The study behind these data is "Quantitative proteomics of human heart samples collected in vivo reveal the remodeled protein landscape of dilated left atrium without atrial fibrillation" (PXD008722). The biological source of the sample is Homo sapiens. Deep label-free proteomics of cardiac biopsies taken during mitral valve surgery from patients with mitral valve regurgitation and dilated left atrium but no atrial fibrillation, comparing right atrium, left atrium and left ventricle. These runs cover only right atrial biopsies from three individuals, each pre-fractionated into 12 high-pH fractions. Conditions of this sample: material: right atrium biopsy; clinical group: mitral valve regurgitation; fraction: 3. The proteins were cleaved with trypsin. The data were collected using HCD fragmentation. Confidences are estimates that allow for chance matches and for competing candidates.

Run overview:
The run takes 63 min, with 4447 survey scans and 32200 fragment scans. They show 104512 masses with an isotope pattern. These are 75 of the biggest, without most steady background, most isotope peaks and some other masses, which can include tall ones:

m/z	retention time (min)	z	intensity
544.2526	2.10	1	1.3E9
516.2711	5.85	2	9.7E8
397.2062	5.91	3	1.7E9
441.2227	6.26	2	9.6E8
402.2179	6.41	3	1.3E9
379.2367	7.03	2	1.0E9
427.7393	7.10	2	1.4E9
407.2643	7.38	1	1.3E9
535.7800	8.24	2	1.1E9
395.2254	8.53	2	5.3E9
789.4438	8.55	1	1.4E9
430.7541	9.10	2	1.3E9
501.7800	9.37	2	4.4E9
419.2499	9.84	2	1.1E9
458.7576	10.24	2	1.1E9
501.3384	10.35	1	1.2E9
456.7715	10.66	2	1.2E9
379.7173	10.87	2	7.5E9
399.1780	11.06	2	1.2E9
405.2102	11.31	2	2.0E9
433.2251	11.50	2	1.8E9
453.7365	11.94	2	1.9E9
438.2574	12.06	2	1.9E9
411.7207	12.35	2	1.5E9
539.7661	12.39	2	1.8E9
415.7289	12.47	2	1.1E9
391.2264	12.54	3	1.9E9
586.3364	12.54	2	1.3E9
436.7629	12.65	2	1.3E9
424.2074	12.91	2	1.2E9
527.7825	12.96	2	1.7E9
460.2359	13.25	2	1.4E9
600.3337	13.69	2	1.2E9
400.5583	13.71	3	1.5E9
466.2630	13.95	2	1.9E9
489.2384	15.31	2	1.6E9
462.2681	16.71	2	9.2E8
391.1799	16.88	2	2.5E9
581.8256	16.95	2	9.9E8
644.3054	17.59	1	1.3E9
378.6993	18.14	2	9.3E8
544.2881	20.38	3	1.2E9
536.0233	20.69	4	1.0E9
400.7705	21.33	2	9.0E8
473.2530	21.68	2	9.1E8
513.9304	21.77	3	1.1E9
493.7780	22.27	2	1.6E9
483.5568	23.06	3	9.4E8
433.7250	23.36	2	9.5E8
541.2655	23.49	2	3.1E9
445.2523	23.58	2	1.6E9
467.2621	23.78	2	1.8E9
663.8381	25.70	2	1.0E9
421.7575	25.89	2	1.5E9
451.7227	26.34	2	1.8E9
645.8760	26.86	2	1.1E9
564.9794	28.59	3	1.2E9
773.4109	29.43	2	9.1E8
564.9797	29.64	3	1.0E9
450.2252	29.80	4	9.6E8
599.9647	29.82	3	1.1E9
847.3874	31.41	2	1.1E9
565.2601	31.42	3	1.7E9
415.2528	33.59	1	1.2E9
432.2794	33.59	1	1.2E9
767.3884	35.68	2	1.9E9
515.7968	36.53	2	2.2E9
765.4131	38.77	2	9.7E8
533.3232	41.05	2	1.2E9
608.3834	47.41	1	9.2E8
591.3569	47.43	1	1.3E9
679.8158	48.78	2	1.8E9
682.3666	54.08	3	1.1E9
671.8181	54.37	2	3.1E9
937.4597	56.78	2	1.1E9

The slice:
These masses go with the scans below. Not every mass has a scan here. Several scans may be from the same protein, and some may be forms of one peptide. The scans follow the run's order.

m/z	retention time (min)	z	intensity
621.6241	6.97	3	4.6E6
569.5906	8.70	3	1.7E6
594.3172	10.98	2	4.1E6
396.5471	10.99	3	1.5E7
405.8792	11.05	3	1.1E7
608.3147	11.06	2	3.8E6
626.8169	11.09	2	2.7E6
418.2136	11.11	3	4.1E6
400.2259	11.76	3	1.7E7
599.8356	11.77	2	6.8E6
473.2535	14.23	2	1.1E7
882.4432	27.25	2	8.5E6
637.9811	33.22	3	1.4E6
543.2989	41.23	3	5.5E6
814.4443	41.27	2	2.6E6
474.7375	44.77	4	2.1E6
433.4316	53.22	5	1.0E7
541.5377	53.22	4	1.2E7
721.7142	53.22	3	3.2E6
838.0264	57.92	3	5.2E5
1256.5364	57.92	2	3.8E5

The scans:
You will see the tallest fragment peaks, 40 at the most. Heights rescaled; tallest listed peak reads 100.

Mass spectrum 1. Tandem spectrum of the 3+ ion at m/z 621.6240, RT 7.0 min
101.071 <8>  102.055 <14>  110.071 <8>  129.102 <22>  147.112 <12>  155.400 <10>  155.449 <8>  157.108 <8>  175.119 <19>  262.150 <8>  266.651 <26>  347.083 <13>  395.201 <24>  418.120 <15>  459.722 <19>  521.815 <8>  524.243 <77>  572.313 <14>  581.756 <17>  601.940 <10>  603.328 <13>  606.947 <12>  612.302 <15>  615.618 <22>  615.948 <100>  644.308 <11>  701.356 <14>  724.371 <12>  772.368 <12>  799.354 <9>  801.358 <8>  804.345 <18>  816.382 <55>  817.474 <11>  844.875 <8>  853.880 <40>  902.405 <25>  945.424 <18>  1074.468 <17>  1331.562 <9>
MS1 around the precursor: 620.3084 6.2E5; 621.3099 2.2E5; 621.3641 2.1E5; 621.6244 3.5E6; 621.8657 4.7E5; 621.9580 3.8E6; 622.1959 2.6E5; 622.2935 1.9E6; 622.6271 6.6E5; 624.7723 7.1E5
Peak identities: 615.948 is p-NH3+++ | 524.243 is y8++ | 816.382 is b7 | 853.880 is y14++ | 266.651 is y4++ | 395.201 is y6++ | 615.618 is p-H2O+++ | 175.119 is y1 | 459.722 is y7++ | 945.424 is b8 | 804.345 is y13++ | 1074.468 is b9 | 581.756 is y9++ | 701.356 is b6 | 102.055 is imm. E | 572.313 is b5 | 772.368 is y6-NH3 | 644.308 is y5-NH3 | 1331.562 is b11 | 799.354 is b7-NH3 | 801.358 is b13++ | 844.875 is b14++ | 101.071 is imm. Q | 157.108 is y1-H2O | 262.150 is y2
Peptide: RVSTQEDEEQENRSR
Confidence: 99%
Competing matches: none found
From: Myomesin-2 (MYOM2, P54296)

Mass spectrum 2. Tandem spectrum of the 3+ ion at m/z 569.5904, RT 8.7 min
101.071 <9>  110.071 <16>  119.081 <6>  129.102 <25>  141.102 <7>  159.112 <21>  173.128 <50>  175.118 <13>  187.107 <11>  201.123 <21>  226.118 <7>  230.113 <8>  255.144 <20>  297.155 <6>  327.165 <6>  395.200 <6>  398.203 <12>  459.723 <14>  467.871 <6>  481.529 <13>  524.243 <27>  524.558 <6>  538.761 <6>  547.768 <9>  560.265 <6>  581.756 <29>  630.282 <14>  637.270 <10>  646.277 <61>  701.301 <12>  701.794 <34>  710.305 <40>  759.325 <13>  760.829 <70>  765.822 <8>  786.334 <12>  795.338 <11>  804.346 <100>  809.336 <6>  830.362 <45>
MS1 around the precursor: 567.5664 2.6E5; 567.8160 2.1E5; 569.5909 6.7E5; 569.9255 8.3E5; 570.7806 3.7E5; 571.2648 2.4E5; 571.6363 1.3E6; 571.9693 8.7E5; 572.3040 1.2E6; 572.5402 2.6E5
Against scan 1, this peptide measures about 156.10 Da lighter. Recurring here: scan 1's y1, y6++, y7++, y8++, y9++ and y13++.
Peak identities: 804.346 is y13++ | 760.829 is y12++ | 646.277 is y10++ | 710.305 is y11++ | 701.794 is y11-NH3++ | 581.756 is y9++ | 524.243 is y8++ | 159.112 is a2 | 459.723 is y7++ | 175.118 is y1 | 398.203 is b4-H2O | 701.301 is y11-H2O++ | 187.107 is b2 | 795.338 is y13-H2O++ | 637.270 is y10-H2O++ | 101.071 is imm. Q | 230.113 is internal TQ | 395.200 is y6++
Peptide: VSTQEDEEQENRSR
Confidence: 99%
Competing matches: none found
From: Myomesin-2 (MYOM2, P54296)

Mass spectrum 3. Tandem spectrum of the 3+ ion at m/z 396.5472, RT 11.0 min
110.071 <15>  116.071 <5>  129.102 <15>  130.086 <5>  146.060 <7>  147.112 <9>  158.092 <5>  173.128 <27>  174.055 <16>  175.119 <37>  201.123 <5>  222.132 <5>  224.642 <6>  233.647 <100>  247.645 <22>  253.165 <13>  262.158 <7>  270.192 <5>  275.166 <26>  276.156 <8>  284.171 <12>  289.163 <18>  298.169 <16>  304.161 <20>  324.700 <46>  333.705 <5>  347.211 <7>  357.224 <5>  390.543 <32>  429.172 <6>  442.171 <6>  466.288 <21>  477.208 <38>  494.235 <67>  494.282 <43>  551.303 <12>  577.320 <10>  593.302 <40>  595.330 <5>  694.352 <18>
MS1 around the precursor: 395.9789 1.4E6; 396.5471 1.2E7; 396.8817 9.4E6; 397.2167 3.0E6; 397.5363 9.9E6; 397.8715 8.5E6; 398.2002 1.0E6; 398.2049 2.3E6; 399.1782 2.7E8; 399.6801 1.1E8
Peak identities: 494.235 is y3 | 494.282 is b4 | 593.302 is y4 | 477.208 is y3-NH3 | 175.119 is y1 | 390.543 is p-H2O+++ | 173.128 is internal TV-CO | 247.645 is b4++ | 466.288 is a4 | 304.161 is y2 | 289.163 is b5-H2O++ | 694.352 is y5 | 298.169 is b5++ | 110.071 is imm. H | 253.165 is b2-NH3 | 577.320 is b5-H2O | 270.192 is b2 | 158.092 is y1-NH3 | 595.330 is b5 | 201.123 is internal TV | 357.224 is b3
Peptide: LRSHTVW(kyn)ER
Confidence: 90%
Competing matches: none found
From: Myomesin-2 (MYOM2, P54296)

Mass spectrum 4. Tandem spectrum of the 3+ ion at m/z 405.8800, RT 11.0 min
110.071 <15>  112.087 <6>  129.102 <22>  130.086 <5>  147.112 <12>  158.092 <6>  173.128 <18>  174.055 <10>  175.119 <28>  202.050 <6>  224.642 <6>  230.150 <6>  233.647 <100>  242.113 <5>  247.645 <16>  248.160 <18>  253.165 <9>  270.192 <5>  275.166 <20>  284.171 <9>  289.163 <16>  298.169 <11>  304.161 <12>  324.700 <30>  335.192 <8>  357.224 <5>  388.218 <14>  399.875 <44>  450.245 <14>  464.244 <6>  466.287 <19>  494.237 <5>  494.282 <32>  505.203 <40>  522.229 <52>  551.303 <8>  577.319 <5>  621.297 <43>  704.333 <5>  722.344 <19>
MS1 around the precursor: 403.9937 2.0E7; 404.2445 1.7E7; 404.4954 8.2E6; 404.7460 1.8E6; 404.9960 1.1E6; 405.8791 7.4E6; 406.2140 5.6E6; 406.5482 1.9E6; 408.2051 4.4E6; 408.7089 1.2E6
Relative to scan 3, this peptide measures about 28.00 Da heavier. Recurring here: scan 3's b2, b3, b4, b4++, b5++, y1 and y2. Moved by the same mass: that scan's y3 to 522.229, y4 to 621.297, y5 to 722.344.
Peak identities: 522.229 is y3 | 399.875 is p-H2O+++ | 621.297 is y4 | 505.203 is y3-NH3 | 494.282 is b4 | 175.119 is y1 | 722.344 is y5 | 466.287 is a4 | 247.645 is b4++ | 289.163 is b5-H2O++ | 110.071 is imm. H | 304.161 is y2 | 298.169 is b5++ | 253.165 is b2-NH3 | 158.092 is y1-NH3 | 112.087 is imm. R-NH3 | 577.319 is b5-H2O | 270.192 is b2 | 704.333 is y5-H2O | 357.224 is b3
Peptide: LRSHTVW(diox)ER
Confidence: 90%
Competing matches: none found
From: Myomesin-2 (MYOM2, P54296)

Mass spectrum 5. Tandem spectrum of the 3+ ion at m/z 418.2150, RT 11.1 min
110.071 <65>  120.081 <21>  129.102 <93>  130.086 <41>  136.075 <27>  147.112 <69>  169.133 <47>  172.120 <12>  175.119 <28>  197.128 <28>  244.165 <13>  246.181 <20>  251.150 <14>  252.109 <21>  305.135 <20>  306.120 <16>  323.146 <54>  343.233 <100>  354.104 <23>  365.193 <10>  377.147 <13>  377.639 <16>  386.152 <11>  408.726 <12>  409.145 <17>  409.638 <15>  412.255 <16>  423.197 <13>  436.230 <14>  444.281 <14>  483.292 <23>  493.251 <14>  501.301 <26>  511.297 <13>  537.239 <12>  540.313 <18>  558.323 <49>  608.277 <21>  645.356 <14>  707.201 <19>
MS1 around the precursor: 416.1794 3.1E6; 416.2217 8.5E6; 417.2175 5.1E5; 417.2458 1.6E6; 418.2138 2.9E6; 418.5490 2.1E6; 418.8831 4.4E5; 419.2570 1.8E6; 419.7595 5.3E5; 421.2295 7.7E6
Peak identities: 343.233 is y3 | 129.102 is y1-H2O | 147.112 is y1 | 110.071 is imm. H | 323.146 is b3 | 558.323 is y6 | 169.133 is internal PV-CO | 130.086 is y1-NH3 | 197.128 is internal PV | 501.301 is y5 | 483.292 is y5-H2O | 608.277 is b6 | 252.109 is internal NH | 246.181 is y2 | 305.135 is b3-H2O | 540.313 is y6-H2O | 306.120 is b3-NH3 | 493.251 is b5 | 645.356 is y7 | 436.230 is b4 | 251.150 is internal HL | 444.281 is y4 | 423.197 is internal HLGD | 172.120 is y3++ | 365.193 is internal NHL
Peptide: ANHLGDSGGTPVK
Confidence: 99%
Competing matches: none found
From: TBC1 domain family member 1 (TBC1D1, Q86TI0)

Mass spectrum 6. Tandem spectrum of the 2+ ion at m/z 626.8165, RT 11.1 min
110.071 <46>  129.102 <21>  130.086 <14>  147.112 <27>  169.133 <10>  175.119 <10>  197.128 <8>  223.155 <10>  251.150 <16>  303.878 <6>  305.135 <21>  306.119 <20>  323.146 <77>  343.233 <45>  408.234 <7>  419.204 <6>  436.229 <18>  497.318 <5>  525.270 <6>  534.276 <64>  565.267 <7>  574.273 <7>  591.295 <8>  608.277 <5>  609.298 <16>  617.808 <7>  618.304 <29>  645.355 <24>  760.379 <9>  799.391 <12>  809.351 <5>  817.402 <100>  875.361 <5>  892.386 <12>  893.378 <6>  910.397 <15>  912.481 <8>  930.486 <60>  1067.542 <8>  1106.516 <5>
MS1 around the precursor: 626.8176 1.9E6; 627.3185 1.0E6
The same neutral mass as scan 5, at another charge and at about the same time. The peaks in common include that scan's b3, b4, b6, y1, y3 and y7.
Peak identities: 817.402 is y9 | 323.146 is b3 | 534.276 is y11++ | 930.486 is y10 | 110.071 is imm. H | 343.233 is y3 | 618.304 is p-NH3++ | 147.112 is y1 | 645.355 is y7 | 129.102 is y1-H2O | 305.135 is b3-H2O | 306.119 is b3-NH3 | 436.229 is b4 | 251.150 is internal HL | 910.397 is b10 | 130.086 is y1-NH3 | 799.391 is y9-H2O | 892.386 is b10-H2O | 169.133 is internal PV-CO | 223.155 is internal HL-CO | 760.379 is y8 | 1067.542 is y11 | 591.295 is y12++ | 197.128 is internal PV | 912.481 is y10-H2O | 617.808 is p-H2O++ | 408.234 is a4 | 419.204 is b4-NH3 | 893.378 is b10-NH3 | 525.270 is y11-H2O++ | 608.277 is b6 | 1106.516 is b12 | 809.351 is b9
Peptide: ANHLGDSGGTPVK
Confidence: 99%
Competing matches: none found
From: TBC1 domain family member 1 (TBC1D1, Q86TI0)

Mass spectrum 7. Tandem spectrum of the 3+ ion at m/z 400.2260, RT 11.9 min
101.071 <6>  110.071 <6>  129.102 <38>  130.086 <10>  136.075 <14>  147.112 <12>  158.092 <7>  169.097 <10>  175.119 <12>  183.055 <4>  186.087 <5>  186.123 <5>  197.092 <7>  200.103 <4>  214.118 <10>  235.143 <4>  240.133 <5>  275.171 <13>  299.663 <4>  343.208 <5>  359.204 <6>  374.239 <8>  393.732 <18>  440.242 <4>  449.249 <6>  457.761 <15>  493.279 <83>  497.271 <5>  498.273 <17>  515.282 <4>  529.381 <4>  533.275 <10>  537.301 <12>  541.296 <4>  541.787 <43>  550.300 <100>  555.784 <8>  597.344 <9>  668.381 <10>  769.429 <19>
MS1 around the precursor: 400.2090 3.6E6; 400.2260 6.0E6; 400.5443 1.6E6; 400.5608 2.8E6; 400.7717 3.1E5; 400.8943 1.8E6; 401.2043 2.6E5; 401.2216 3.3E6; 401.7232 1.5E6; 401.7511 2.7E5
Peak identities: 550.300 is y10++ | 493.279 is y9++ | 541.787 is y10-NH3++ | 769.429 is y7-NH3 | 393.732 is y7++ | 498.273 is y4-NH3 | 457.761 is y8++ | 175.119 is y1 | 668.381 is y6-NH3 | 214.118 is b2 | 597.344 is y5-NH3 | 197.092 is b2-NH3 | 158.092 is y1-NH3 | 449.249 is y8-NH3++ | 359.204 is y3 | 101.071 is imm. Q | 186.087 is internal NA | 343.208 is y6++ | 186.123 is a2 | 200.103 is internal AQ | 541.296 is y10-H2O++
Peptide: VNAQTAVRSPR
Confidence: 99%
Competing matches: none found
From: Myomesin-2 (MYOM2, P54296)

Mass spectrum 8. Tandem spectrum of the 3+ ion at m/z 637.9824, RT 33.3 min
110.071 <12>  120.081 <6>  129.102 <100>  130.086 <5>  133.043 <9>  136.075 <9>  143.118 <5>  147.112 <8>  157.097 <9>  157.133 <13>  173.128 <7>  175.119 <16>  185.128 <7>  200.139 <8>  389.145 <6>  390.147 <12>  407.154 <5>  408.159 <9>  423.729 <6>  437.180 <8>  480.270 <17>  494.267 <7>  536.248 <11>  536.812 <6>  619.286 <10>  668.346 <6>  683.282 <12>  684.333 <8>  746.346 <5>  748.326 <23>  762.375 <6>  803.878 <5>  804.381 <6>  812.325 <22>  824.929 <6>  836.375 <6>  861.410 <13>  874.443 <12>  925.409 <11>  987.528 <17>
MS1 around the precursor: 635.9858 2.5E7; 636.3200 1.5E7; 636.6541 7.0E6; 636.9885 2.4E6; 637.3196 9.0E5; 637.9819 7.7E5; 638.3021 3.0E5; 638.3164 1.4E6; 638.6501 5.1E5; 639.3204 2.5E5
Peak identities: 748.326 is y6-CH4SO | 812.325 is y6 | 987.528 is b9 | 175.119 is y1 | 861.410 is y7-CH4SO | 874.443 is b8 | 683.282 is y5 | 536.248 is y4 | 925.409 is y7 | 619.286 is y5-CH4SO | 133.043 is imm. C(cam) | 437.180 is y3 | 494.267 is b9++
Peptide: IKC(cam)DKATGIIEM(ox)VM(ox)DR
Confidence: 90%
Competing matches: none found
From: Myomesin-2 (MYOM2, P54296)

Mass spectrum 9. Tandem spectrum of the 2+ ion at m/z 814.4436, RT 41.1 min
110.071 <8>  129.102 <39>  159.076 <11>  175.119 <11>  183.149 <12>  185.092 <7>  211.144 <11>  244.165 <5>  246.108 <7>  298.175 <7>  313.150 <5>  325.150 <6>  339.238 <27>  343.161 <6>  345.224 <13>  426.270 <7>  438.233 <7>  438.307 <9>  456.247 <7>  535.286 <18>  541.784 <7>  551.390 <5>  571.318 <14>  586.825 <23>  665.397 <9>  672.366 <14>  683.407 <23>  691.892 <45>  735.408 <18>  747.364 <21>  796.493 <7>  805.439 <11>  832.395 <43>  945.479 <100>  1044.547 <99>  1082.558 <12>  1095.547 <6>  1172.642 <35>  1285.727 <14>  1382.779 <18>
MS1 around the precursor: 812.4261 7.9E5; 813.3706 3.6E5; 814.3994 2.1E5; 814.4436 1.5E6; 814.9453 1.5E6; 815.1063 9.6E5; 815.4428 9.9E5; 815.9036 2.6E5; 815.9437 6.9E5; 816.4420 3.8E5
Peak identities: 945.479 is y8 | 1044.547 is y9 | 691.892 is y12++ | 832.395 is y7 | 1172.642 is y10 | 339.238 is internal PLK | 586.825 is y10++ | 683.407 is b7 | 735.408 is y13++ | 1382.779 is y12 | 571.318 is y5 | 1285.727 is y11 | 672.366 is y6 | 345.224 is y3 | 183.149 is internal PL-CO | 175.119 is y1 | 805.439 is p-H2O++ | 211.144 is internal PL | 159.076 is b2 | 438.307 is internal PLKV | 665.397 is b7-H2O | 298.175 is internal SPL | 185.092 is internal SP | 456.247 is b5 | 426.270 is internal SPLK | 796.493 is b8 | 246.108 is b3 | 438.233 is b5-H2O | 343.161 is b4 | 325.150 is b4-H2O | 551.390 is internal PLKVL
Peptide: SASPLKVLC(cam)TPEGIR
Confidence: 99%
Competing matches: none found
From: Myomesin-2 (MYOM2, P54296)

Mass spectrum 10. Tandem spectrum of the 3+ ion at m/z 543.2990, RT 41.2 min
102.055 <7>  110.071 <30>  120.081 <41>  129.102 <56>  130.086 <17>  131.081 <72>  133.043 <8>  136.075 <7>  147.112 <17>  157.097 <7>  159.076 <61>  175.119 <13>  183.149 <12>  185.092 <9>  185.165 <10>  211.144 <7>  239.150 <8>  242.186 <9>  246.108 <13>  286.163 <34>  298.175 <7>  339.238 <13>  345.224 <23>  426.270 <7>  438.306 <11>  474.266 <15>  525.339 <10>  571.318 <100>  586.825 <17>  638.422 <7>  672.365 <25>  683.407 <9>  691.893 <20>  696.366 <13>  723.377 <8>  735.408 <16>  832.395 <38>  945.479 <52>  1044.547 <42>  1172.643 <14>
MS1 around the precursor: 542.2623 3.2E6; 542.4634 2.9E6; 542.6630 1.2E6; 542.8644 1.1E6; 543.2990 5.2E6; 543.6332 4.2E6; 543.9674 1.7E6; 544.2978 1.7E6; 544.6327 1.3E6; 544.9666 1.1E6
The same neutral mass as scan 9, at another charge and at about the same time. Recurring here: scan 9's y6, y7, y8, y9, y10, y10++, y12++ and y13++.
Peak identities: 571.318 is y5 | 131.081 is a2 | 159.076 is b2 | 945.479 is y8 | 1044.547 is y9 | 832.395 is y7 | 286.163 is y5++ | 672.365 is y6 | 345.224 is y3 | 691.893 is y12++ | 586.825 is y10++ | 735.408 is y13++ | 474.266 is y4 | 1172.643 is y10 | 246.108 is b3 | 175.119 is y1 | 339.238 is internal PLK | 183.149 is internal PL-CO | 438.306 is internal PLKV | 185.092 is internal SP | 683.407 is b7 | 242.186 is internal LK | 133.043 is imm. C(cam) | 157.097 is internal SP-CO | 426.270 is internal SPLK | 211.144 is internal PL | 298.175 is internal SPL | 102.055 is imm. E
Peptide: SASPLKVLC(cam)TPEGIR
Confidence: 99%
Competing matches: none found
From: Myomesin-2 (MYOM2, P54296)

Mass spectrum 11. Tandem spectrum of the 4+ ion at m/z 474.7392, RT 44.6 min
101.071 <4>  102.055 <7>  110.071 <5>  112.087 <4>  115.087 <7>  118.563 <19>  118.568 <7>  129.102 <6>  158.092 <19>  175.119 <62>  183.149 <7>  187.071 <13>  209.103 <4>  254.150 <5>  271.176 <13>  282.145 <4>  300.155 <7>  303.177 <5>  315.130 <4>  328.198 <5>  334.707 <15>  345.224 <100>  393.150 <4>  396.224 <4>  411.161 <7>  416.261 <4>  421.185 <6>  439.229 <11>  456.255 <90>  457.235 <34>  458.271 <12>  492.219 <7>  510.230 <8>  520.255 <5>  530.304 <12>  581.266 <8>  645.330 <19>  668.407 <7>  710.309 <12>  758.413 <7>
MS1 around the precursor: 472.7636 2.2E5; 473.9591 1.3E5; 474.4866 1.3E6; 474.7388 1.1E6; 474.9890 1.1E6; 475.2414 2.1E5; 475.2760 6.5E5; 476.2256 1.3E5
Peak identities: 175.119 is y1 | 158.092 is y1-NH3 | 645.330 is y5 | 530.304 is y4 | 710.309 is b7 | 510.230 is b5 | 581.266 is b6 | 300.155 is internal VAE | 492.219 is b5-H2O | 102.055 is imm. E | 411.161 is b4 | 758.413 is y6 | 303.177 is y2 | 110.071 is imm. H | 282.145 is internal VAE-H2O | 416.261 is y3 | 209.103 is b2 | 101.071 is imm. Q | 112.087 is imm. R-NH3 | 315.130 is internal GEQ | 393.150 is b4-H2O
Peptide: HADSVAELGEQIDNLQR picked at isotope +1
Confidence: 90%
Competing matches: none found
From: Myosin-6 (MYH6, P13533) (or a close relative)

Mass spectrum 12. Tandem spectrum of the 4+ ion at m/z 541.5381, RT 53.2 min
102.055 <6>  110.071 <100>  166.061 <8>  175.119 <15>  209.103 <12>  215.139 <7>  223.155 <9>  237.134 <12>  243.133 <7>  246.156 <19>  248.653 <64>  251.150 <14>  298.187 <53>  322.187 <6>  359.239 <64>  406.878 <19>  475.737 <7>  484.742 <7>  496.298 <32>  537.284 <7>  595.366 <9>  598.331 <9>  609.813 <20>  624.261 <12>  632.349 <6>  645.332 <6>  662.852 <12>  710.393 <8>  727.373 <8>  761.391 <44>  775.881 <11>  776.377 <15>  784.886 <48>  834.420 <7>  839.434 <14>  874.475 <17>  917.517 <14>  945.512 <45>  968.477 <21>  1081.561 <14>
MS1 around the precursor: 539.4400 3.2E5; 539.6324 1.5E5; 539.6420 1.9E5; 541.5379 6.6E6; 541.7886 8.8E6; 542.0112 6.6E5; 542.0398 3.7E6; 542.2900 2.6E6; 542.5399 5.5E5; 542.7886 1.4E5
Peak identities: 110.071 is imm. H | 359.239 is y3 | 248.653 is y4++ | 298.187 is y5++ | 784.886 is b13++ | 945.512 is b8 | 761.391 is b6 | 496.298 is y4 | 968.477 is y8 | 609.813 is y10++ | 246.156 is y2 | 406.878 is y10+++ | 874.475 is b7 | 776.377 is b13-NH3++ | 175.119 is y1 | 251.150 is internal HL | 839.434 is y7 | 1081.561 is y9 | 917.517 is a8 | 662.852 is b11++ | 209.103 is internal AH | 237.134 is internal VH | 775.881 is b13-H2O++ | 223.155 is internal HL-CO | 595.366 is y5 | 598.331 is b10++ | 710.393 is y6 | 727.373 is b12++ | 475.737 is y8-H2O++ | 243.133 is internal EL | 834.420 is b14++ | 484.742 is y8++ | 537.284 is p-NH3++++ | 215.139 is internal EL-CO | 645.332 is y11++ | 102.055 is imm. E | 632.349 is b5 | 322.187 is internal LAH
Peptide: QRFLSELAHLEEDVHLAR
Confidence: 98%
Competing matches: none found
From: Myomesin-2 (MYOM2, P54296)

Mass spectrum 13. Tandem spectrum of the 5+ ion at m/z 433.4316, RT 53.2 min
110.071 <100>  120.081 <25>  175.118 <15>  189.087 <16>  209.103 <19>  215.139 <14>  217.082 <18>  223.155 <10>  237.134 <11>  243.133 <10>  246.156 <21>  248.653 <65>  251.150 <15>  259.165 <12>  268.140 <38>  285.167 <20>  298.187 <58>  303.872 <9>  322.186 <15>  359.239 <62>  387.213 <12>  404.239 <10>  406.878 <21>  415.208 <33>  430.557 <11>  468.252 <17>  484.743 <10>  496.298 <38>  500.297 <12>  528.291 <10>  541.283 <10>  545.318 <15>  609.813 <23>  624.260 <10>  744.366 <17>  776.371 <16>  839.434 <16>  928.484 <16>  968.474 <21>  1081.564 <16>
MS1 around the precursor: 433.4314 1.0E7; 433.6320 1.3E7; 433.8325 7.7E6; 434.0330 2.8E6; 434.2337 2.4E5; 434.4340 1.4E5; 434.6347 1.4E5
Same neutral mass as scan 12, at another charge and at about the same time. Shared peaks include that scan's y4++, y5++, y7, y8, y8++, y9, y10++ and y10+++.
Peak identities: 110.071 is imm. H | 248.653 is y4++ | 359.239 is y3 | 298.187 is y5++ | 268.140 is b2-NH3 | 496.298 is y4 | 415.208 is b3-NH3 | 120.081 is imm. F | 609.813 is y10++ | 968.474 is y8 | 406.878 is y10+++ | 246.156 is y2 | 285.167 is b2 | 209.103 is internal AH | 217.082 is internal SE | 468.252 is y12+++ | 744.366 is b6-NH3 | 839.434 is y7 | 776.371 is b13-NH3++ | 928.484 is b8-NH3 | 1081.564 is y9 | 189.087 is internal SE-CO | 251.150 is internal HL | 175.118 is y1 | 545.318 is b4 | 322.186 is internal LAH | 215.139 is internal EL-CO | 430.557 is y11+++ | 237.134 is internal VH | 223.155 is internal HL-CO | 528.291 is b4-NH3 | 484.743 is y8++ | 243.133 is internal EL | 541.283 is y9++ | 404.239 is a3
Peptide: QRFLSELAHLEEDVHLAR
Confidence: 99%
Competing matches: none found
From: Myomesin-2 (MYOM2, P54296)

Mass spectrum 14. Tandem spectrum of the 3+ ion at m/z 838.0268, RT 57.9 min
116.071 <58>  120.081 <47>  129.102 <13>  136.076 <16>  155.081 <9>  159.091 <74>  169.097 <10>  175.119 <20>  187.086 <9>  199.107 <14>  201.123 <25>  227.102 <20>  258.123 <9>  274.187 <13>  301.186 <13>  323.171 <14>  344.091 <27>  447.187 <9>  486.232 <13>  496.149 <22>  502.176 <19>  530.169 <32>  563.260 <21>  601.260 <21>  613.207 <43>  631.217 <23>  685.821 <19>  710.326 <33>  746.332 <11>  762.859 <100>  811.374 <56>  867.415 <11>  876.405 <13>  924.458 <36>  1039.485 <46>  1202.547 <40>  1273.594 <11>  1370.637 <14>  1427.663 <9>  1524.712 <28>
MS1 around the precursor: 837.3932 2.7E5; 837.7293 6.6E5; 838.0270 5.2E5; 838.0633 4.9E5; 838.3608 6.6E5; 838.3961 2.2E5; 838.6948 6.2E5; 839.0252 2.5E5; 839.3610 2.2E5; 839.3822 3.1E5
Peak identities: 762.859 is y13++ | 159.091 is imm. W | 811.374 is y6 | 120.081 is imm. F | 1039.485 is y8 | 613.207 is b5-H2O | 1202.547 is y9 | 924.458 is y7 | 710.326 is y5 | 530.169 is b4 | 1524.712 is y13 | 344.091 is b3 | 631.217 is b5 | 601.260 is internal PGPAYD | 563.260 is y4 | 175.119 is y1 | 227.102 is internal PE | 685.821 is y11++ | 502.176 is a4 | 136.076 is imm. Y | 323.171 is internal PGPA | 199.107 is internal PE-CO | 1370.637 is y11 | 486.232 is internal PGPAY | 274.187 is y2 | 1273.594 is y10 | 169.097 is internal PA | 258.123 is internal AW | 1427.663 is y12 | 447.187 is internal PAYD | 155.081 is internal PG
Peptide: C(pyrocam)EAWTMPEPGPAYDLTFC(cam)EVR
Confidence: 70%
Competing matches: none found
From: Myomesin-2 (MYOM2, P54296), if the peptide is right

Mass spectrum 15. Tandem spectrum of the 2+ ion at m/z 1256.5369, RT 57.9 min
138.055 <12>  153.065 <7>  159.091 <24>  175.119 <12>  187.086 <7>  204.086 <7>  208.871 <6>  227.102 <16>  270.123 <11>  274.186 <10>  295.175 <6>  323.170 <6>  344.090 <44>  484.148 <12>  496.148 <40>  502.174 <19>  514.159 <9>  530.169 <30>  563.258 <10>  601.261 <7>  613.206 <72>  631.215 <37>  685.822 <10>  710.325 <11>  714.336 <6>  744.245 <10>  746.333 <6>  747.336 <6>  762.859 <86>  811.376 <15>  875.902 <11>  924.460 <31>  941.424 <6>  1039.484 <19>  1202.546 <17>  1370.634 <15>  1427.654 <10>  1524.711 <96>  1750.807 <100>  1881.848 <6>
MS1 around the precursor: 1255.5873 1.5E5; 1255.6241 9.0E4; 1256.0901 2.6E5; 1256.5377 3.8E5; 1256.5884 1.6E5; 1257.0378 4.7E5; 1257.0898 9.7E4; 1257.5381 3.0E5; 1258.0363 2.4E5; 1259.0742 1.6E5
Peak identities: 1750.807 is y15 | 1524.711 is y13 | 762.859 is y13++ | 613.206 is b5-H2O | 344.090 is b3 | 631.215 is b5 | 924.460 is y7 | 530.169 is b4 | 159.091 is imm. W | 1039.484 is y8 | 502.174 is a4 | 1202.546 is y9 | 227.102 is internal PE | 1370.634 is y11 | 811.376 is y6 | 175.119 is y1 | 875.902 is y15++ | 710.325 is y5 | 685.822 is y11++ | 744.245 is b6-H2O | 274.186 is y2 | 563.258 is y4 | 1427.654 is y12 | 601.261 is internal PGPAYD | 1881.848 is y16 | 323.170 is internal PGPA | 714.336 is y12++ | 941.424 is y16++
Peptide: C(pyrocam)EAWTMPEPGPAYDLTFC(cam)EVR
Confidence: 70%
Competing matches: none found
From: Myomesin-2 (MYOM2, P54296), if the peptide is right

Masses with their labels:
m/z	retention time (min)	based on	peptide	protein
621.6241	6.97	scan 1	RVSTQEDEEQENRSR	MYOM2
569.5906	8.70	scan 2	VSTQEDEEQENRSR	MYOM2
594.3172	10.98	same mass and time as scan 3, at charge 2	LRSHTVW(kyn)ER	MYOM2
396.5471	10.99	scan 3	LRSHTVW(kyn)ER	MYOM2
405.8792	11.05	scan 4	LRSHTVW(diox)ER	MYOM2
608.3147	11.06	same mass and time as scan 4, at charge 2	LRSHTVW(diox)ER	MYOM2
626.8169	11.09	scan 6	ANHLGDSGGTPVK	TBC1D1
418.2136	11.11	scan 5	ANHLGDSGGTPVK	TBC1D1
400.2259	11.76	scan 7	VNAQTAVRSPR	MYOM2
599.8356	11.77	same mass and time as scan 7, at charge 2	VNAQTAVRSPR	MYOM2
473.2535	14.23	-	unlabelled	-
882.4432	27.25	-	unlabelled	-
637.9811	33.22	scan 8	IKC(cam)DKATGIIEM(ox)VM(ox)DR	MYOM2
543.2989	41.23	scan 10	SASPLKVLC(cam)TPEGIR	MYOM2
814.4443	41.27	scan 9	SASPLKVLC(cam)TPEGIR	MYOM2
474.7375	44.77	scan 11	HADSVAELGEQIDNLQR picked at isotope +1	MYH6 (or a close relative)
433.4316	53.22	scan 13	QRFLSELAHLEEDVHLAR	MYOM2
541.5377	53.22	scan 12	QRFLSELAHLEEDVHLAR	MYOM2
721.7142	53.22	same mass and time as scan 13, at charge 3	QRFLSELAHLEEDVHLAR	MYOM2
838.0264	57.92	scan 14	C(pyrocam)EAWTMPEPGPAYDLTFC(cam)EVR (uncertain)	MYOM2, if the peptide is right
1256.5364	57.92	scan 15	C(pyrocam)EAWTMPEPGPAYDLTFC(cam)EVR (uncertain)	MYOM2, if the peptide is right

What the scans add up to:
- Scans 1, 2, 3, 4, 7, 8, 9, 10, 12 and 13: 7 peptides of Myomesin-2 (MYOM2, P54296). These scans cover residues 74-88, 102-119, 160-168, 559-569, 1064-1079 and 1234-1248 of its 1465 residues. Scans 14 and 15 may belong here too.